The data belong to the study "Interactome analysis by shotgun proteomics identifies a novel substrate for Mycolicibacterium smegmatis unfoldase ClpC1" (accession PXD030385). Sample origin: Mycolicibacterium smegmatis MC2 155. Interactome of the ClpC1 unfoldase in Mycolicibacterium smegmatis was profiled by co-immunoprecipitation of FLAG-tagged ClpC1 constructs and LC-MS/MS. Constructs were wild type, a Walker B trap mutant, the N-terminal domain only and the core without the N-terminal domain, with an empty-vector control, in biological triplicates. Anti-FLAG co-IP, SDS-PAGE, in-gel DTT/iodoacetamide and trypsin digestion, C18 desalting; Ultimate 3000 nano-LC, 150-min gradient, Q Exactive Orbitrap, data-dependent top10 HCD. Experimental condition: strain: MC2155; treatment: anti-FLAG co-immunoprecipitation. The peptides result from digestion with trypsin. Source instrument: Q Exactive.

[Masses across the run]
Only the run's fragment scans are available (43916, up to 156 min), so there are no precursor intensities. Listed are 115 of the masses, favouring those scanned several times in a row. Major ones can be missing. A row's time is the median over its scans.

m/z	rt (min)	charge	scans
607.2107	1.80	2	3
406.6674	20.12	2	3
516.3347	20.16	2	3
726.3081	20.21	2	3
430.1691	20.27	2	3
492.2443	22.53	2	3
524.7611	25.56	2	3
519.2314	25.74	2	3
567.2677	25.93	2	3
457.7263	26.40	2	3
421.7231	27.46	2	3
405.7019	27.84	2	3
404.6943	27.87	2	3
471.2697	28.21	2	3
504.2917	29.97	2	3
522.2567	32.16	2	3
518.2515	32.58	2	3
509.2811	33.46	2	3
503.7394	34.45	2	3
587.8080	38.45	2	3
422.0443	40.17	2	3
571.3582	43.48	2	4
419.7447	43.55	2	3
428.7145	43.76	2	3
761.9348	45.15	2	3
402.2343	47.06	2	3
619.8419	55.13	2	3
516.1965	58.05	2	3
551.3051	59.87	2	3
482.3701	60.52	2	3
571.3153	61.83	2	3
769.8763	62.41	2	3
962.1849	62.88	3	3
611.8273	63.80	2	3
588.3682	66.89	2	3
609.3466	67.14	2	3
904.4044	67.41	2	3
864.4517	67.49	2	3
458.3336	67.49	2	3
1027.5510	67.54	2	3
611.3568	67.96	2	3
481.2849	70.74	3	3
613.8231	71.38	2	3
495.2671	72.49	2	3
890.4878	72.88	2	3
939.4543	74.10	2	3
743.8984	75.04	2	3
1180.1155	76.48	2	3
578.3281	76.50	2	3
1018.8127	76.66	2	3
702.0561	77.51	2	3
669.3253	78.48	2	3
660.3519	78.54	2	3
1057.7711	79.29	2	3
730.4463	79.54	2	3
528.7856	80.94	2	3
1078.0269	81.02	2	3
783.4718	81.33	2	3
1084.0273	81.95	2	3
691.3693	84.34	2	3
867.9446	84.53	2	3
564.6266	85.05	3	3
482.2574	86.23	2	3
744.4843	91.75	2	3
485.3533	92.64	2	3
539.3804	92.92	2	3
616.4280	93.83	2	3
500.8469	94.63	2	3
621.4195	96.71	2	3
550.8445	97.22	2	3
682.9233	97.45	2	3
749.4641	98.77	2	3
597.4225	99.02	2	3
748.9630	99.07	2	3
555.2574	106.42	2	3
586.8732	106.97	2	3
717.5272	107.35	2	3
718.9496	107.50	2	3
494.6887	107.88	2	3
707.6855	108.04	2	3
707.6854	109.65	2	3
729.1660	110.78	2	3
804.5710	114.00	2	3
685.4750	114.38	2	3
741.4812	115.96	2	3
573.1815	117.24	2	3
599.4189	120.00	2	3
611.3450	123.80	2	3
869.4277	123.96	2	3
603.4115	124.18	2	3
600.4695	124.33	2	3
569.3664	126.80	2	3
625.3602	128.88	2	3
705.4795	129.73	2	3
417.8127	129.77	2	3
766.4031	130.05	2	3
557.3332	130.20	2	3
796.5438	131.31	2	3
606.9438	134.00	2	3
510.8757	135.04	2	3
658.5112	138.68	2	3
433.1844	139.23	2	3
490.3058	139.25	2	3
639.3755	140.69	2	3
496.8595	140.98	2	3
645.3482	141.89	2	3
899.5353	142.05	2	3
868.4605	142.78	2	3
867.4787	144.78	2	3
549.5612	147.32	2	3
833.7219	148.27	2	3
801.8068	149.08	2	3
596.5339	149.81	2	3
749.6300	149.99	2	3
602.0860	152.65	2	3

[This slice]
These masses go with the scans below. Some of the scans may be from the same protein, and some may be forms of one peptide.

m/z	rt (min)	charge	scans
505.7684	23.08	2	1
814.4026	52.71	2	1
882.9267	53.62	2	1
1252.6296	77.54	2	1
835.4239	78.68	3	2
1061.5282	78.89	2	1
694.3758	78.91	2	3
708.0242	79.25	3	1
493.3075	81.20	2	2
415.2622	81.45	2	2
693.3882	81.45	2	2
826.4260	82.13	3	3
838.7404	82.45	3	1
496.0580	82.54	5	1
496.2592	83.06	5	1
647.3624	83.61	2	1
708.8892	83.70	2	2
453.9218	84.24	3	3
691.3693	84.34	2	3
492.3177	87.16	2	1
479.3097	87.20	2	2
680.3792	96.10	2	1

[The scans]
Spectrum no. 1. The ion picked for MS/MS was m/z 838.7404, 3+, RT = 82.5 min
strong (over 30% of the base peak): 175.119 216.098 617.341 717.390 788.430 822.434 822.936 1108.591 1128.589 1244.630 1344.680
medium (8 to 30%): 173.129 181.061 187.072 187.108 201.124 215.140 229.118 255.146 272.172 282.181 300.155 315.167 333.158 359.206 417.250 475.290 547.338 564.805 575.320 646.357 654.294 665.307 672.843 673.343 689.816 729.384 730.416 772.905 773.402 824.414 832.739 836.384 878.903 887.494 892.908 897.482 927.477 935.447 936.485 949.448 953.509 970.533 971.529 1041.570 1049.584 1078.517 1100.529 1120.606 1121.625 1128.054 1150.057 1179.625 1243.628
Possible sequences:
1. SQVEEIIGQGQQAPSGHIPFTPR with a calcium ion in place of two protons (+37.947 Da) (unlocalised) (confidence 40%)
Peak annotations: 175.119 is y1 | 216.098 is b2 | 255.146 is y2-17 | 272.172 is y2 | 315.167 is b3 | 617.341 is y5 | 832.739 is precursor-18^3+ | 949.448 is b18^2+ | 1100.529 is y20^2+ | 1108.591 is y10 | 1150.057 is y21^2+ | 1179.625 is y11

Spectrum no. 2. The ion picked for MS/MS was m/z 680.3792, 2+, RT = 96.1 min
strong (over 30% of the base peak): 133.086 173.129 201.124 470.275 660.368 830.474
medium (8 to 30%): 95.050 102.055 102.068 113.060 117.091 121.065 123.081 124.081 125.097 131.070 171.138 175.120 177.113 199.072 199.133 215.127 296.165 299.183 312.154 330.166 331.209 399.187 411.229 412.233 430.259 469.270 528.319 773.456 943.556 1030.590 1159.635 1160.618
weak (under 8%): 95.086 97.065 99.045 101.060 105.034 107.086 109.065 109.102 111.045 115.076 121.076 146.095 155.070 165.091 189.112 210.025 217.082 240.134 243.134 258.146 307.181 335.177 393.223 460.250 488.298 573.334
Possible sequences:
1. SLESLGISLEGVR (confidence 99%)
Peak annotations: 102.055 is immonium E | 173.129 is a2 | 175.120 is y1 | 199.072 is int ES-18 | 201.124 is b2 | 217.082 is int ES | 240.134 is int SLG-18 | 243.134 is int LE | 258.146 is int SLG | 312.154 is b3-18 | 330.166 is b3 | 331.209 is y3 | 399.187 is b4-18 | 460.250 is y4 | 573.334 is y5 | 660.368 is y6 | 773.456 is y7 | 830.474 is y8 | 943.556 is y9 | 1030.590 is y10 | 1159.635 is y11

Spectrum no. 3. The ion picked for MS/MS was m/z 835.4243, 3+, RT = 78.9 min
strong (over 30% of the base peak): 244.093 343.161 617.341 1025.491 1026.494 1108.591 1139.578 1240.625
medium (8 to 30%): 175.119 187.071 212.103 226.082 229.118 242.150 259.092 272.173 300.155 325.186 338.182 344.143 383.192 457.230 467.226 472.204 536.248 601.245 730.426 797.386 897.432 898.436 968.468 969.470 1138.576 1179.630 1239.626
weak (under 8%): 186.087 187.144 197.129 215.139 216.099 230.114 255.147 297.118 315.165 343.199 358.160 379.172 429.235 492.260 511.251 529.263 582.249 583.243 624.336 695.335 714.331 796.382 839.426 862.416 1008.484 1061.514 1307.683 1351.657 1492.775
Possible sequences:
1. [Formyl]-SQVEEIIGQGQQAPSGHIPFTPR (confidence 90%)
Peak annotations: 175.119 is y1 | 216.099 is a2 | 226.082 is b2-18 | 244.093 is b2 | 255.147 is y2-17 | 272.173 is y2 | 315.165 is a3 | 343.161 is b3 | 358.160 is int VEE | 379.172 is int PSGH | 472.204 is b4 | 492.260 is int PSGHI | 601.245 is b5 | 617.341 is y5 | 714.331 is b6 | 730.426 is y6 | 839.426 is y16^2+ | 1108.591 is y10 | 1179.630 is y11 | 1307.683 is y12 | 1492.775 is y14

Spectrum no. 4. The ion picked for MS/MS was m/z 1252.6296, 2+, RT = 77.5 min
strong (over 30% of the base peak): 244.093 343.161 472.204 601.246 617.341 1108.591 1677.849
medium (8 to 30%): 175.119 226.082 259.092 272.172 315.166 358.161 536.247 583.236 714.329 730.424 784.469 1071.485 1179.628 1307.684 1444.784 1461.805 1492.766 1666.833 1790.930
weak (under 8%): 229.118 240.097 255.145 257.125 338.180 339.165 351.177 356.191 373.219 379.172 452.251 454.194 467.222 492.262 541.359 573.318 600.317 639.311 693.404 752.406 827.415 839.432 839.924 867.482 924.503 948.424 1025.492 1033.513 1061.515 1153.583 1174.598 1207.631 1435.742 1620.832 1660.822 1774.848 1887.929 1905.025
The same neutral mass as scan 3, at another charge. Shared peaks include that scan's y2, y5, y6, y10, y11, y12, y14 and y16^2+.
Possible sequences:
1. [Formyl]-SQVEEIIGQGQQAPSGHIPFTPR (confidence 90%)
Peak annotations: 175.119 is y1 | 226.082 is b2-18 | 229.118 is int VE | 244.093 is b2 | 255.145 is y2-17 | 257.125 is int QQ | 259.092 is int EE | 272.172 is y2 | 315.166 is a3 | 343.161 is b3 | 356.191 is y3-17 | 358.161 is int VEE | 373.219 is y3 | 379.172 is int PSGH | 454.194 is b4-18 | 472.204 is b4 | 583.236 is b5-18 | 600.317 is y5-17 | 601.246 is b5 | 617.341 is y5 | 714.329 is b6 | 730.424 is y6 | 827.415 is b7 | 839.432 is y16^2+ | 867.482 is y7 | 924.503 is y8 | 1108.591 is y10 | 1179.628 is y11 | 1307.684 is y12 | 1435.742 is y13 | 1492.766 is y14 | 1620.832 is y15 | 1660.822 is y16-17 | 1677.849 is y16 | 1774.848 is b17 | 1790.930 is y17 | 1887.929 is b18

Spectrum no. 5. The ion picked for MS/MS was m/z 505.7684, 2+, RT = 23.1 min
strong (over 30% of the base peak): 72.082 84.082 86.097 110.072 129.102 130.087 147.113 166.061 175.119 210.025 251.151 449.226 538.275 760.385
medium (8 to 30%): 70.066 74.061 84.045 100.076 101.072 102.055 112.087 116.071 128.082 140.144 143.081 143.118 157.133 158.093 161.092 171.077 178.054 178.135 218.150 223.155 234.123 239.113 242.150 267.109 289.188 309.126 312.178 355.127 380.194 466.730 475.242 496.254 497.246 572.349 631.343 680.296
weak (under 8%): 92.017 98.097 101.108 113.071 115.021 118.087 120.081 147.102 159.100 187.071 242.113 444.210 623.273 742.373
Possible sequences:
1. IHEGEGVAAK (confidence 99%)
Peak annotations: 72.082 is immonium V | 84.045 is immonium E-18 | 84.082 is immonium K-17 | 86.097 is immonium L/I | 101.108 is immonium K | 102.055 is immonium E | 110.072 is immonium H | 129.102 is y1-18 | 130.087 is y1-17 | 143.081 is int AA | 147.113 is y1 | 187.071 is int EG | 218.150 is y2 | 223.155 is a2 | 239.113 is int HE-28 | 242.150 is int VAA | 251.151 is b2 | 267.109 is int HE | 289.188 is y3 | 380.194 is b3 | 449.226 is y9^2+ | 623.273 is b6 | 631.343 is y7 | 742.373 is y8-18 | 760.385 is y8

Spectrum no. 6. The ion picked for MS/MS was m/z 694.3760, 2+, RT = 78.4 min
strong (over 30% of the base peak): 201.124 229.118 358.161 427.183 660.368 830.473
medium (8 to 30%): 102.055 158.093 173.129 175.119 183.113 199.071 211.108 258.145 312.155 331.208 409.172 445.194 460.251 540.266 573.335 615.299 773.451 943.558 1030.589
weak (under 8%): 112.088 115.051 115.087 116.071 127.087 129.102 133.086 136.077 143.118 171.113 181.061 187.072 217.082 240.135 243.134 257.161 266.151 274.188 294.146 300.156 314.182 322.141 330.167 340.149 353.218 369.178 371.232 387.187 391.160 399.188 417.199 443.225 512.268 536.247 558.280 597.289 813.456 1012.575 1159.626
Compared with scan 2, the neutral mass is about 27.99 Da heavier. Recurring here: that scan's y4, y5, y6, y7, y8, y9, y10 and y11. Moved by the same mass: scan 2's b2 to 229.118, b3 to 358.161.
Possible sequences:
1. [Formyl]-SLESLGISLEGVR (confidence 90%)
Peak annotations: 102.055 is immonium E | 112.088 is immonium R-17 | 143.118 is int LG-28 | 158.093 is y1-17 | 171.113 is int LG | 175.119 is y1 | 187.072 is int EG | 199.071 is int ES-18 | 201.124 is a2 | 211.108 is b2-18 | 217.082 is int ES | 229.118 is b2 | 240.135 is int SLG-18 | 243.134 is int LE | 257.161 is y2-17 | 258.145 is int SLG | 274.188 is y2 | 300.156 is int LEG | 314.182 is y3-17 | 330.167 is a3 | 331.208 is y3 | 340.149 is b3-18 | 358.161 is b3 | 371.232 is int SLGI | 387.187 is int ESLG | 417.199 is a4 | 427.183 is b4-18 | 443.225 is y4-17 | 445.194 is b4 | 460.251 is y4 | 540.266 is b5-18 | 558.280 is b5 | 573.335 is y5 | 597.289 is b6-18 | 615.299 is b6 | 660.368 is y6 | 773.451 is y7 | 830.473 is y8 | 943.558 is y9 | 1012.575 is y10-18 | 1030.589 is y10 | 1159.626 is y11

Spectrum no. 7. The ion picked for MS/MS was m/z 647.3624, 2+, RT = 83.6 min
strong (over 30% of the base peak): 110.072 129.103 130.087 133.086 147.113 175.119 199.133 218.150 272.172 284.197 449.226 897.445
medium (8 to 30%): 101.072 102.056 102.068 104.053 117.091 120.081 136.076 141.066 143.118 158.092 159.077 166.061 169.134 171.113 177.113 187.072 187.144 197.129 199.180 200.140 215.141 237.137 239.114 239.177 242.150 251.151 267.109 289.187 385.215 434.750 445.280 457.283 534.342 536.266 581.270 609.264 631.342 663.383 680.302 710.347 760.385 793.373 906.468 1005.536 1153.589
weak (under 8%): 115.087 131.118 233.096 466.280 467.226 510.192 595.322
Compared with scan 5, the neutral mass is about 283.19 Da heavier. Shared peaks include scan 5's y1, y2, y3, y7, y8 and y9^2+. Moved by the same mass: scan 5's b2 to 534.342 (b5 here), b3 to 663.383 (b6 here), b6 to 906.468 (b9 here).
Possible sequences:
1. LGLIHEGEGVAAK (confidence 99%)
Peak annotations: 102.056 is immonium E | 110.072 is immonium H | 129.103 is y1-18 | 130.087 is y1-17 | 143.118 is a2 | 147.113 is y1 | 159.077 is int EG-28 | 171.113 is b2 | 187.072 is int EG | 200.140 is y2-18 | 218.150 is y2 | 239.114 is int HE-28 | 242.150 is int VAA | 251.151 is int IH | 267.109 is int HE | 284.197 is b3 | 289.187 is y3 | 445.280 is y5 | 449.226 is y9^2+ | 534.342 is b5 | 631.342 is y7 | 663.383 is b6 | 760.385 is y8 | 897.445 is y9 | 906.468 is b9 | 1005.536 is b10

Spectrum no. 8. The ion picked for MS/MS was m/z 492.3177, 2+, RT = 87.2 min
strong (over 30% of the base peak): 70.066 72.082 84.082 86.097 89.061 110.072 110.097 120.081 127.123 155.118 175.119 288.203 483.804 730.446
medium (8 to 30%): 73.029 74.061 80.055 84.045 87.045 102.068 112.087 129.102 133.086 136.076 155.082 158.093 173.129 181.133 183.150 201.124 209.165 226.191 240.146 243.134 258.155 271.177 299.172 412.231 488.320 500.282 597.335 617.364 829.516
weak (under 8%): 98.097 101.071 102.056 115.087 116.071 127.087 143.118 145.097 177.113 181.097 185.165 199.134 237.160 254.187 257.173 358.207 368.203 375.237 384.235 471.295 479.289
Possible sequences:
1. [Delta:H(2)C(2)]-KVLELSLR (confidence 90%)
Peak annotations: 72.082 is immonium V | 84.045 is immonium E-18 | 84.082 is immonium K-17 | 86.097 is immonium L/I | 102.056 is immonium E | 112.087 is immonium R-17 | 127.123 is a1 | 155.118 is b1 | 158.093 is y1-17 | 173.129 is int LS-28 | 175.119 is y1 | 201.124 is int LS | 226.191 is a2 | 237.160 is b2-17 | 240.146 is b4-17^2+ | 243.134 is int LE | 254.187 is b2 | 271.177 is y2-17 | 288.203 is y2 | 358.207 is y3-17 | 375.237 is y3 | 471.295 is y4-17 | 479.289 is b4-17 | 483.804 is precursor-17^2+ | 488.320 is y4 | 617.364 is y5 | 730.446 is y6 | 829.516 is y7

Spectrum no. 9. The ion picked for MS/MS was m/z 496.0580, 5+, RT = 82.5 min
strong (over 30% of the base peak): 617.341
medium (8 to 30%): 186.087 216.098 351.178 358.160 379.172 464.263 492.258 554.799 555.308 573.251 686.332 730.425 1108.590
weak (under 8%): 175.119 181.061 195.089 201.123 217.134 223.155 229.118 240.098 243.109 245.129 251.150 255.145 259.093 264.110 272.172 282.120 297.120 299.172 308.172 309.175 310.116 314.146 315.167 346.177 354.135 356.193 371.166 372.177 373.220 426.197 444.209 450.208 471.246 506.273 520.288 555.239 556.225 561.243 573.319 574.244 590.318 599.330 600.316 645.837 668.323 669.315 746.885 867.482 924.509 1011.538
Against scan 4, this peptide measures about 27.99 Da lighter. The peaks in common include that scan's y1, y2, y3, y5, y6, y7, y8 and y10. Moved by the same mass: scan 4's b2 to 216.098, b3 to 315.167, b4 to 444.209, b5 to 573.251, b6 to 686.332.
Possible sequences:
1. SQVEEIIGQGQQAPSGHIPFTPR (confidence 99%)
Peak annotations: 175.119 is y1 | 186.087 is int GQ | 195.089 is int GH | 201.123 is int VE-28 | 216.098 is b2 | 217.134 is int PF-28 | 223.155 is int HI-28 | 229.118 is int VE | 243.109 is int GQG | 245.129 is int PF | 251.150 is int HI | 255.145 is y2-17 | 259.093 is int EE | 264.110 is int SGH-18 | 272.172 is y2 | 282.120 is int SGH | 299.172 is int IGQ | 308.172 is int GHI | 309.175 is y5^2+ | 314.146 is int QGQ | 315.167 is b3 | 346.177 is int PFT | 356.193 is y3-17 | 358.160 is int VEE | 371.166 is int GQGQ | 372.177 is int EEI | 373.220 is y3 | 379.172 is int PSGH | 426.197 is b4-18 | 444.209 is b4 | 471.246 is int VEEI | 492.258 is int PSGHI | 506.273 is y9^2+ | 520.288 is y4 | 554.799 is y10^2+ | 555.239 is b5-18 | 556.225 is b5-17 | 573.251 is b5 | 590.318 is y11^2+ | 599.330 is y5-18 | 600.316 is y5-17 | 617.341 is y5 | 645.837 is y12-17^2+ | 668.323 is b6-18 | 669.315 is b6-17 | 686.332 is b6 | 730.425 is y6 | 746.885 is y14^2+ | 867.482 is y7 | 924.509 is y8 | 1011.538 is y9 | 1108.590 is y10

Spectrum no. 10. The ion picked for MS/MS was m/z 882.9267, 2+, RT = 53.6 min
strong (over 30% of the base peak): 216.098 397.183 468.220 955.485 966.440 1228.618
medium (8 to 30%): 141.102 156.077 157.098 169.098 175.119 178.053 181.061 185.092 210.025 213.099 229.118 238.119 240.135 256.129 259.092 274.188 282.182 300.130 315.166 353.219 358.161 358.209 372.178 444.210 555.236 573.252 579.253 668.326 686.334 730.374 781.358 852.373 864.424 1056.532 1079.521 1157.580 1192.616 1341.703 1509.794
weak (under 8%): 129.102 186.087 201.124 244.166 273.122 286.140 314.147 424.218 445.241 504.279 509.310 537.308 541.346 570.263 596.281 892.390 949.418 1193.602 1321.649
Compared with scan 9, this peptide measures about 711.41 Da lighter. Shared peaks include scan 9's b2, b3, b4, b5 and b6. Shifted by that mass: scan 9's y8 to 213.099 (y2 here), y9 to 300.130 (y3 here), y10 to 397.183 (y4 here).
Possible sequences:
1. SQVEEIIGQGQQAPSGH (confidence 99%)
Peak annotations: 141.102 is int AP-28 | 156.077 is y1 | 157.098 is int PS-28 | 169.098 is int AP | 185.092 is int PS | 186.087 is int GQ | 201.124 is int VE-28 | 213.099 is y2 | 216.098 is b2 | 229.118 is int VE | 238.119 is int APS-18 | 256.129 is int APS | 259.092 is int EE | 300.130 is y3 | 314.147 is int QGQ | 315.166 is b3 | 358.161 is int VEE | 372.178 is int EEI | 397.183 is y4 | 444.210 is b4 | 468.220 is y5 | 555.236 is b5-18 | 573.252 is b5 | 579.253 is y6-17 | 596.281 is y6 | 668.326 is b6-18 | 686.334 is b6 | 781.358 is y8 | 892.390 is y9-17 | 949.418 is y10-17 | 966.440 is y10 | 1079.521 is y11 | 1192.616 is y12 | 1321.649 is y13

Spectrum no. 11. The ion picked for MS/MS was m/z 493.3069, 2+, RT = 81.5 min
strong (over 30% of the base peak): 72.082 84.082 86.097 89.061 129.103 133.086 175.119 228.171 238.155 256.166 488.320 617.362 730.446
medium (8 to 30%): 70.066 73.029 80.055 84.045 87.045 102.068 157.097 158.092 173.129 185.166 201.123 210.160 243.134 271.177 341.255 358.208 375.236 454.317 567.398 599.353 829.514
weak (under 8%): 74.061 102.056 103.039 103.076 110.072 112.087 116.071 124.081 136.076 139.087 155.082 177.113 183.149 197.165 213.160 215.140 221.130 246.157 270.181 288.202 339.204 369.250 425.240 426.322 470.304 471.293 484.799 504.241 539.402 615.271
Compared with scan 8, this peptide measures about 1.98 Da heavier. Shared peaks include that scan's y1, y2, y3, y4, y5, y6 and y7. Shifted by that mass: that scan's b1 to 157.097, b2 to 256.166.
Possible sequences:
1. [Formyl]-KVLELSLR (confidence 90%)
Peak annotations: 72.082 is immonium V | 84.045 is immonium E-18 | 84.082 is immonium K-17 | 86.097 is immonium L/I | 102.056 is immonium E | 112.087 is immonium R-17 | 129.103 is a1 | 157.097 is b1 | 158.092 is y1-17 | 173.129 is int LS-28 | 175.119 is y1 | 185.166 is int VL-28 | 201.123 is int LS | 213.160 is int VL | 215.140 is int LE-28 | 228.171 is a2 | 238.155 is b2-18 | 243.134 is int LE | 256.166 is b2 | 271.177 is y2-17 | 288.202 is y2 | 341.255 is a3 | 358.208 is y3-17 | 369.250 is b3 | 375.236 is y3 | 470.304 is y4-18 | 471.293 is y4-17 | 488.320 is y4 | 599.353 is y5-18 | 617.362 is y5 | 730.446 is y6 | 829.514 is y7

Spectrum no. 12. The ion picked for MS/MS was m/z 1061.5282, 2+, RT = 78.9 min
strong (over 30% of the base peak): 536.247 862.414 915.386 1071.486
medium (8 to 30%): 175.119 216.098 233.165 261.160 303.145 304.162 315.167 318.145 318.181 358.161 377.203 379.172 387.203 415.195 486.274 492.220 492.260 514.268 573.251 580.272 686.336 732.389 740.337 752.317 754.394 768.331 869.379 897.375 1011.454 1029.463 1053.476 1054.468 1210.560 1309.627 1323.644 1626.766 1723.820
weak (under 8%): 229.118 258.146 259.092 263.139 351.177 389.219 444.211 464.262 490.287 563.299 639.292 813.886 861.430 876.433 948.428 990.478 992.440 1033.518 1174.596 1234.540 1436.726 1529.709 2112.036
Against scan 9, the neutral mass is about 354.21 Da lighter. Shared peaks include that scan's b2, b3, b4, b5 and b6. Moved by the same mass: scan 9's y10 to 754.394 (y7 here).
Possible sequences:
1. SQVEEIIGQGQQAPSGHIPF (confidence 85%)
Peak annotations: 216.098 is b2 | 263.139 is y2 | 315.167 is b3 | 444.211 is b4 | 573.251 is b5 | 686.336 is b6 | 754.394 is y7 | 1323.644 is y13 | 1436.726 is y14

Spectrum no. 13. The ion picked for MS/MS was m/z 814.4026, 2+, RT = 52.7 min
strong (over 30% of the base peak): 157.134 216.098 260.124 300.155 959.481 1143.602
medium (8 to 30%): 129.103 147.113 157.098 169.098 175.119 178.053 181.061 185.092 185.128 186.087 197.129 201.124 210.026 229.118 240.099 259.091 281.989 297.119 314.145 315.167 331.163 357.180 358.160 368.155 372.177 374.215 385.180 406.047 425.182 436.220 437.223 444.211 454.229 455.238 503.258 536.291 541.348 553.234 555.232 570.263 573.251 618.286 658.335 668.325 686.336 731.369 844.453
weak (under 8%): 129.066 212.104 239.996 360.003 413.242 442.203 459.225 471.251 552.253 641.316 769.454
Against scan 10, this peptide measures about 137.05 Da lighter. The peaks in common include that scan's b2, b3, b4, b5 and b6. Moved by the same mass: that scan's y5 to 331.163 (y4 here), y6 to 459.225 (y5 here).
Possible sequences:
1. SQVEEIIGQGQQAPSG (confidence 99%)
Peak annotations: 216.098 is b2 | 260.124 is y3 | 314.145 is int QGQ | 315.167 is b3 | 331.163 is y4 | 357.180 is int QVE | 358.160 is int VEE | 372.177 is int EEI | 413.242 is int EIIG | 442.203 is int QGQQ | 444.211 is b4 | 459.225 is y5 | 573.251 is b5 | 668.325 is b6-18 | 686.336 is b6

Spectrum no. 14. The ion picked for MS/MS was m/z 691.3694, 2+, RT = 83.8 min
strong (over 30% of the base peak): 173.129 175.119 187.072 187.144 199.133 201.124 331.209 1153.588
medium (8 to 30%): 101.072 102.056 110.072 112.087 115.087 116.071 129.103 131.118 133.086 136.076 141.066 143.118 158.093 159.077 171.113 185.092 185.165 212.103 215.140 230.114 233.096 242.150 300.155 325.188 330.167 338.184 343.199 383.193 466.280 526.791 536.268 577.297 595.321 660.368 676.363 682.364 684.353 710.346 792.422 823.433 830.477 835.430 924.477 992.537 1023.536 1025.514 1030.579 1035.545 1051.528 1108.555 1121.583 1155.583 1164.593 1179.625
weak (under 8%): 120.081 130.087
Against scan 2, this peptide measures about 21.98 Da heavier. Recurring here: that scan's b2, y1, y3, y6, y8 and y10.
Possible sequences:
1. SLESLGISLEGVR plus a sodium ion in place of a proton (+21.982 Da), site not determined (confidence 90%)
Peak annotations: 102.056 is immonium E | 112.087 is immonium R-17 | 158.093 is y1-17 | 173.129 is a2 | 175.119 is y1 | 201.124 is b2 | 300.155 is int LEG | 330.167 is int SLE | 331.209 is y3 | 660.368 is y6 | 682.364 is precursor-18^2+ | 830.477 is y8 | 1023.536 is a10 | 1030.579 is y10 | 1051.528 is b10 | 1108.555 is b11 | 1164.593 is y11-17

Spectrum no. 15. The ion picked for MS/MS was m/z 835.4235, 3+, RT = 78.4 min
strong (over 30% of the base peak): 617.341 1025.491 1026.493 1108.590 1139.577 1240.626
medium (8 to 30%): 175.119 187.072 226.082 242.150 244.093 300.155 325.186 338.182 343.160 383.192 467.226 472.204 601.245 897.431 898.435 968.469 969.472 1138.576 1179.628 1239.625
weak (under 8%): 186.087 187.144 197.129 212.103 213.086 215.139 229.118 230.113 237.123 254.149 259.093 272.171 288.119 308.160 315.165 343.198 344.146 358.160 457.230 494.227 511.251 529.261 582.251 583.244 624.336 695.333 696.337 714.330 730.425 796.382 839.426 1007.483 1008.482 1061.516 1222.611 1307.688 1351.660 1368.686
Same precursor as scan 3. Recurring here: that scan's y1, y2, y5, y6, y10, y11, y12 and y16^2+.
Possible sequences:
1. [Formyl]-SQVEEIIGQGQQAPSGHIPFTPR (confidence 90%)
Peak annotations: 175.119 is y1 | 226.082 is b2-18 | 244.093 is b2 | 272.171 is y2 | 315.165 is a3 | 343.160 is b3 | 358.160 is int VEE | 472.204 is b4 | 601.245 is b5 | 617.341 is y5 | 714.330 is b6 | 730.425 is y6 | 839.426 is y16^2+ | 1108.590 is y10 | 1179.628 is y11 | 1307.688 is y12

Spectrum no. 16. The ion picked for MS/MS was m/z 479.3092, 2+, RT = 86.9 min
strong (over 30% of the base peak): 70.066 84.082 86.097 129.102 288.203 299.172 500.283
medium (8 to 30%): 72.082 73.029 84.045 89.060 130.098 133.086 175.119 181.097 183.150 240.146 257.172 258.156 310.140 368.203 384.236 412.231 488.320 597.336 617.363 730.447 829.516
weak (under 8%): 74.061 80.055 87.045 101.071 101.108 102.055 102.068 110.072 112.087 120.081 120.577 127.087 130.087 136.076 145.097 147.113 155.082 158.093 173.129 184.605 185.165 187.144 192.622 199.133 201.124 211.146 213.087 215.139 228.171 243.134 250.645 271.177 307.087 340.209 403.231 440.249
Compared with scan 8, this peptide measures about 26.02 Da lighter. Recurring here: that scan's y1, y2, y4, y5, y6 and y7. Moved by the same mass: scan 8's b2 to 228.171.
Possible sequences:
1. KVLELSLR (confidence 99%)
Peak annotations: 72.082 is immonium V | 84.045 is immonium E-18 | 84.082 is immonium K-17 | 86.097 is immonium L/I | 101.108 is a1 | 102.055 is immonium E | 112.087 is immonium R-17 | 158.093 is y1-17 | 175.119 is y1 | 211.146 is b2-17 | 228.171 is b2 | 271.177 is y2-17 | 288.203 is y2 | 488.320 is y4 | 617.363 is y5 | 730.447 is y6 | 829.516 is y7

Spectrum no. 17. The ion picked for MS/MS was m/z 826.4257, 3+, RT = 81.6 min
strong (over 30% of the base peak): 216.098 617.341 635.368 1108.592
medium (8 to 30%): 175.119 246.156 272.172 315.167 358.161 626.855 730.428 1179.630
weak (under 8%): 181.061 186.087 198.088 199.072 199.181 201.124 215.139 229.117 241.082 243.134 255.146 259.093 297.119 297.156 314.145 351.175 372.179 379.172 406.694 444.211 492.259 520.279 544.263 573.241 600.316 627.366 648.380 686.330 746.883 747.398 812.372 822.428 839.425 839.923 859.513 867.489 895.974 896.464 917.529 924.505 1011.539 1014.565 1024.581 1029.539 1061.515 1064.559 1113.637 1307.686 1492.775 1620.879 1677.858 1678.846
Possible sequences:
1. SQVEEIIGQGQQAPSGHIPFTPR at M+1 (confidence 90%)
Peak annotations: 175.119 is y1 | 186.087 is int GQ | 198.088 is b2-18 | 199.072 is b2-17 | 201.124 is int VE-28 | 215.139 is int EI-28 | 216.098 is b2 | 229.117 is int VE | 241.082 is int EE-18 | 243.134 is int EI | 255.146 is y2-17 | 259.093 is int EE | 272.172 is y2 | 297.156 is b3-18 | 314.145 is int QGQ | 315.167 is b3 | 358.161 is int VEE | 372.179 is int EEI | 379.172 is int PSGH | 444.211 is b4 | 492.259 is int PSGHI | 600.316 is y5-17 | 617.341 is y5 | 686.330 is b6 | 730.428 is y6 | 746.883 is y14^2+ | 839.425 is y16^2+ | 839.923 is y16^2+ isotope | 867.489 is y7 | 895.974 is y17^2+ | 924.505 is y8 | 1011.539 is y9 | 1108.592 is y10 | 1179.630 is y11 | 1307.686 is y12 | 1492.775 is y14 | 1677.858 is y16

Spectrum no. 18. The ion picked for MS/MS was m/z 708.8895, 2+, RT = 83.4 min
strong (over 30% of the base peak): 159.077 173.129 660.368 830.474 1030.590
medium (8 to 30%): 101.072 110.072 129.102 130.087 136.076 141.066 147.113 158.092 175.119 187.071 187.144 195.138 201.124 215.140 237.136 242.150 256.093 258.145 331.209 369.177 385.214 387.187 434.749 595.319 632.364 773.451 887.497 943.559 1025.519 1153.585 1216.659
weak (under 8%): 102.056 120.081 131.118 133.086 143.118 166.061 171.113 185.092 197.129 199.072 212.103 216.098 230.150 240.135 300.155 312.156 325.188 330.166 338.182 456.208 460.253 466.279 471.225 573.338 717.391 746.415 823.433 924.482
Against scan 2, this peptide measures about 57.02 Da heavier. Recurring here: scan 2's y3, y4, y5, y6, y7, y8, y9 and y10. Moved by the same mass: scan 2's b2 to 258.145, b3 to 387.187.
Possible sequences:
1. [Carbamidomethyl]-SLESLGISLEGVR (confidence 70%)
Peak annotations: 102.056 is immonium E | 158.092 is y1-17 | 175.119 is y1 | 230.150 is a2 | 240.135 is b2-18 | 258.145 is b2 | 300.155 is int LEG | 312.156 is int LES-18 | 330.166 is int LES | 331.209 is y3 | 369.177 is b3-18 | 387.187 is b3 | 456.208 is b4-18 | 460.253 is y4 | 573.338 is y5 | 660.368 is y6 | 773.451 is y7 | 830.474 is y8 | 943.559 is y9 | 1030.590 is y10

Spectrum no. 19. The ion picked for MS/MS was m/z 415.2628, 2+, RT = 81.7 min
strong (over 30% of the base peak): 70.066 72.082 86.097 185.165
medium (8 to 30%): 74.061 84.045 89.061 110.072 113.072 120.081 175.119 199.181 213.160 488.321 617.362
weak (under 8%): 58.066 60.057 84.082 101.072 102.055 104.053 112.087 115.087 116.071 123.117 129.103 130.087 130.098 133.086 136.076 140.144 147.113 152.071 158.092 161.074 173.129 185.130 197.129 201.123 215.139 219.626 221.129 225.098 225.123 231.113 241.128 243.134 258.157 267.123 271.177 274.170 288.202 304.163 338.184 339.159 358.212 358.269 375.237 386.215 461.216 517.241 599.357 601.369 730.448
Relative to scan 16, this peptide measures about 128.09 Da lighter. Shared peaks include scan 16's y1, y2, y4, y5 and y6.
Possible sequences:
1. VLELSLR (confidence 99%)
Peak annotations: 72.082 is immonium V | 84.045 is immonium E-18 | 86.097 is immonium L/I | 102.055 is immonium E | 112.087 is immonium R-17 | 158.092 is y1-17 | 173.129 is int LS-28 | 175.119 is y1 | 185.165 is a2 | 201.123 is int LS | 213.160 is b2 | 215.139 is int LE-28 | 225.123 is int LE-18 | 243.134 is int LE | 271.177 is y2-17 | 288.202 is y2 | 358.212 is y3-17 | 375.237 is y3 | 488.321 is y4 | 599.357 is y5-18 | 617.362 is y5 | 730.448 is y6

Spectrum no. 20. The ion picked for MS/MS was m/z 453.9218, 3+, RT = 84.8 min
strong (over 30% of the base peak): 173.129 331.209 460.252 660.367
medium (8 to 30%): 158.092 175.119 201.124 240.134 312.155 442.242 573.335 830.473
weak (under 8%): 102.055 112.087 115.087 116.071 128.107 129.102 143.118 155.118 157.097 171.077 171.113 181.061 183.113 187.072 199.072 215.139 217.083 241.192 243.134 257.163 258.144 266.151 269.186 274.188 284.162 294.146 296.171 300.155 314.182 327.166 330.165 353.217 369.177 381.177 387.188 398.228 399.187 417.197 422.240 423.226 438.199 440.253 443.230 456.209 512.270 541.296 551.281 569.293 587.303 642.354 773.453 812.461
The same neutral mass as scan 2, at another charge, but 11 min earlier. Shared peaks include that scan's b3, y1, y3, y4, y5, y6, y7 and y8.
Possible sequences:
1. SLESLGISLEGVR (confidence 99%)
Peak annotations: 102.055 is immonium E | 112.087 is immonium R-17 | 129.102 is int GV-28 | 143.118 is int LG-28 | 157.097 is int GV | 158.092 is y1-17 | 171.113 is int LG | 173.129 is a2 | 175.119 is y1 | 183.113 is b2-18 | 187.072 is int EG | 199.072 is int ES-18 | 201.124 is b2 | 215.139 is int LE-28 | 217.083 is int ES | 240.134 is int SLG-18 | 243.134 is int LE | 257.163 is y2-17 | 258.144 is int SLG | 274.188 is y2 | 300.155 is int LEG | 312.155 is b3-18 | 314.182 is y3-17 | 330.165 is b3 | 331.209 is y3 | 387.188 is int ESLG | 399.187 is b4-18 | 417.197 is b4 | 442.242 is y4-18 | 460.252 is y4 | 512.270 is b5-18 | 569.293 is b6-18 | 573.335 is y5 | 587.303 is b6 | 642.354 is y6-18 | 660.367 is y6 | 773.453 is y7 | 812.461 is y8-18 | 830.473 is y8

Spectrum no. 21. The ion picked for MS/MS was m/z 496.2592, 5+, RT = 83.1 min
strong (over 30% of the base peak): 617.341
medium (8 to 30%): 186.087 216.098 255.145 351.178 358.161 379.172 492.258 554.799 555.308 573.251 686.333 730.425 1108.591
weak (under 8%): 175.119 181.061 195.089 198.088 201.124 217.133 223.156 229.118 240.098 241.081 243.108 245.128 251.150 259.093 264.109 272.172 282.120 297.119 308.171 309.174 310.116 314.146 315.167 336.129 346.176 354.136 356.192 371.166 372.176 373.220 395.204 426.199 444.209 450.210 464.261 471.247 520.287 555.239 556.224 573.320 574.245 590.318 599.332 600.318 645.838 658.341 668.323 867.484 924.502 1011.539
Possible sequences:
1. SQVEEIIGQGQQAPSGHIPFTPR at M+1 (confidence 98%)
Peak annotations: 175.119 is y1 | 186.087 is int GQ | 195.089 is int GH | 198.088 is b2-18 | 201.124 is int VE-28 | 216.098 is b2 | 217.133 is int PF-28 | 223.156 is int HI-28 | 229.118 is int VE | 241.081 is int EE-18 | 243.108 is int GQG | 245.128 is int PF | 251.150 is int HI | 255.145 is y2-17 | 259.093 is int EE | 264.109 is int SGH-18 | 272.172 is y2 | 282.120 is int SGH | 308.171 is int GHI | 309.174 is y5^2+ | 314.146 is int QGQ | 315.167 is b3 | 346.176 is int PFT | 356.192 is y3-17 | 358.161 is int VEE | 371.166 is int GQGQ | 372.176 is int EEI | 373.220 is y3 | 379.172 is int PSGH | 395.204 is int SGHI | 426.199 is b4-18 | 444.209 is b4 | 471.247 is int VEEI | 492.258 is int PSGHI | 520.287 is y4 | 554.799 is y10^2+ | 555.239 is b5-18 | 556.224 is b5-17 | 573.251 is b5 | 590.318 is y11^2+ | 599.332 is y5-18 | 600.318 is y5-17 | 617.341 is y5 | 645.838 is y12-17^2+ | 658.341 is a6 | 668.323 is b6-18 | 686.333 is b6 | 730.425 is y6 | 867.484 is y7 | 924.502 is y8 | 1011.539 is y9 | 1108.591 is y10

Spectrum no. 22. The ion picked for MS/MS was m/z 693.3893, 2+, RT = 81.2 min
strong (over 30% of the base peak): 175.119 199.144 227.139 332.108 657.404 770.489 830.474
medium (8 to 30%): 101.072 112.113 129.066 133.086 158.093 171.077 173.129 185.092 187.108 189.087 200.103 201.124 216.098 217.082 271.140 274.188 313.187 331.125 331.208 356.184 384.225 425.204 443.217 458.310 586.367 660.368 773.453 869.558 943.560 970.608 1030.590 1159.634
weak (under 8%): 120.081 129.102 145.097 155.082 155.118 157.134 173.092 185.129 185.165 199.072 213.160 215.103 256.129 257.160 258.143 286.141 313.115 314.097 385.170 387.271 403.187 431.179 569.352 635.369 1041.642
Against scan 2, the neutral mass is about 26.02 Da heavier. Shared peaks include that scan's y1, y3, y6, y7, y8, y9, y10 and y11. Shifted by that mass: scan 2's b2 to 227.139, b3 to 356.184.
Possible sequences:
1. [Delta:H(2)C(2)]-SLESLGISLEGVR (confidence 75%)
Peak annotations: 158.093 is y1-17 | 173.129 is int SL-28 | 175.119 is y1 | 189.087 is int ES-28 | 199.072 is int ES-18 | 199.144 is a2 | 201.124 is int SL | 217.082 is int ES | 227.139 is b2 | 257.160 is y2-17 | 258.143 is int SLG | 274.188 is y2 | 286.141 is int EGV | 331.208 is y3 | 356.184 is b3 | 425.204 is b4-18 | 443.217 is b4 | 660.368 is y6 | 773.453 is y7 | 830.474 is y8 | 943.560 is y9 | 1030.590 is y10 | 1159.634 is y11

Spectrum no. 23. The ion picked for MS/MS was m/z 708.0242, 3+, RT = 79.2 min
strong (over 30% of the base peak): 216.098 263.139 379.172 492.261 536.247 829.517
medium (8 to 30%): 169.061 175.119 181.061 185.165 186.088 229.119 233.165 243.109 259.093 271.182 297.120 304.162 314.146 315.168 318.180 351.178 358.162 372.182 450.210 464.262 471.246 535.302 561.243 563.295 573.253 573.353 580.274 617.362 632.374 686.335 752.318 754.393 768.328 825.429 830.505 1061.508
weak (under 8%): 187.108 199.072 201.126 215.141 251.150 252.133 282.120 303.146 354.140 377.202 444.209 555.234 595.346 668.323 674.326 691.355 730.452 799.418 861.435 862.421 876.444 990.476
The same neutral mass as scan 12, in a different charge state and at about the same time. The peaks in common include scan 12's b2, b3, b4, b5, b6, y2 and y7.
Possible sequences:
1. SQVEEIIGQGQQAPSGHIPF (confidence 90%)
Peak annotations: 199.072 is b2-17 | 216.098 is b2 | 243.109 is int GQG | 263.139 is y2 | 282.120 is int SGH | 314.146 is int QGQ | 315.168 is b3 | 358.162 is int VEE | 379.172 is int PSGH | 444.209 is b4 | 471.246 is int VEEI | 555.234 is b5-18 | 573.253 is b5 | 668.323 is b6-18 | 686.335 is b6 | 754.393 is y7 | 799.418 is b7 | 825.429 is y8

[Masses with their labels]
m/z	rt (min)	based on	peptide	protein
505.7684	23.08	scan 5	IHEGEGVAAK	clpC1
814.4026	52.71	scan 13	SQVEEIIGQGQQAPSG	clpC1
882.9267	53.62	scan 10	SQVEEIIGQGQQAPSGH	clpC1
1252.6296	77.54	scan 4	[Formyl]-SQVEEIIGQGQQAPSGHIPFTPR	clpC1
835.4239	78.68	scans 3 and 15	[Formyl]-SQVEEIIGQGQQAPSGHIPFTPR	clpC1
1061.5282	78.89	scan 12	SQVEEIIGQGQQAPSGHIPF	clpC1
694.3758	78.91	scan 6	[Formyl]-SLESLGISLEGVR	clpC1
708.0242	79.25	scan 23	SQVEEIIGQGQQAPSGHIPF	clpC1
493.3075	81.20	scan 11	[Formyl]-KVLELSLR	clpC1
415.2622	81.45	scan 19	VLELSLR	clpC1
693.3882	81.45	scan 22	[Delta:H(2)C(2)]-SLESLGISLEGVR (uncertain)	clpC1, if the peptide is right
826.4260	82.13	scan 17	SQVEEIIGQGQQAPSGHIPFTPR at M+1	clpC1
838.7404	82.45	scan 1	SQVEEIIGQGQQAPSGHIPFTPR, carrying a calcium ion in place of two protons (+37.947 Da) at an undetermined site (only a guess)	clpC1, if the peptide is right
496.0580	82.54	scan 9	SQVEEIIGQGQQAPSGHIPFTPR	clpC1
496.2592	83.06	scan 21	SQVEEIIGQGQQAPSGHIPFTPR at M+1	clpC1
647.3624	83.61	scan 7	LGLIHEGEGVAAK	clpC1
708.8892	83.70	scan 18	[Carbamidomethyl]-SLESLGISLEGVR (uncertain)	clpC1, if the peptide is right
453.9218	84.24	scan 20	SLESLGISLEGVR	clpC1
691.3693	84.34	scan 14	SLESLGISLEGVR and a sodium ion in place of a proton (+21.982 Da), position not fixed by the fragments	clpC1
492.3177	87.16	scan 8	[Delta:H(2)C(2)]-KVLELSLR	clpC1
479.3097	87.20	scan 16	KVLELSLR	clpC1
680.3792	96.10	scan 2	SLESLGISLEGVR	clpC1

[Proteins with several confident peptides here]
- Scans 2, 3, 4, 5, 6, 7, 8, 9, 10, 11, 12, 13, 14, 15, 16, 17, 19, 20, 21 and 23: 9 peptides of ATP-dependent Clp protease ATP-binding subunit ClpC1 (clpC1, A0R574). These scans cover residues 35-83 and 86-93 of its 848 residues. Scans 1, 18 and 22 may belong here too.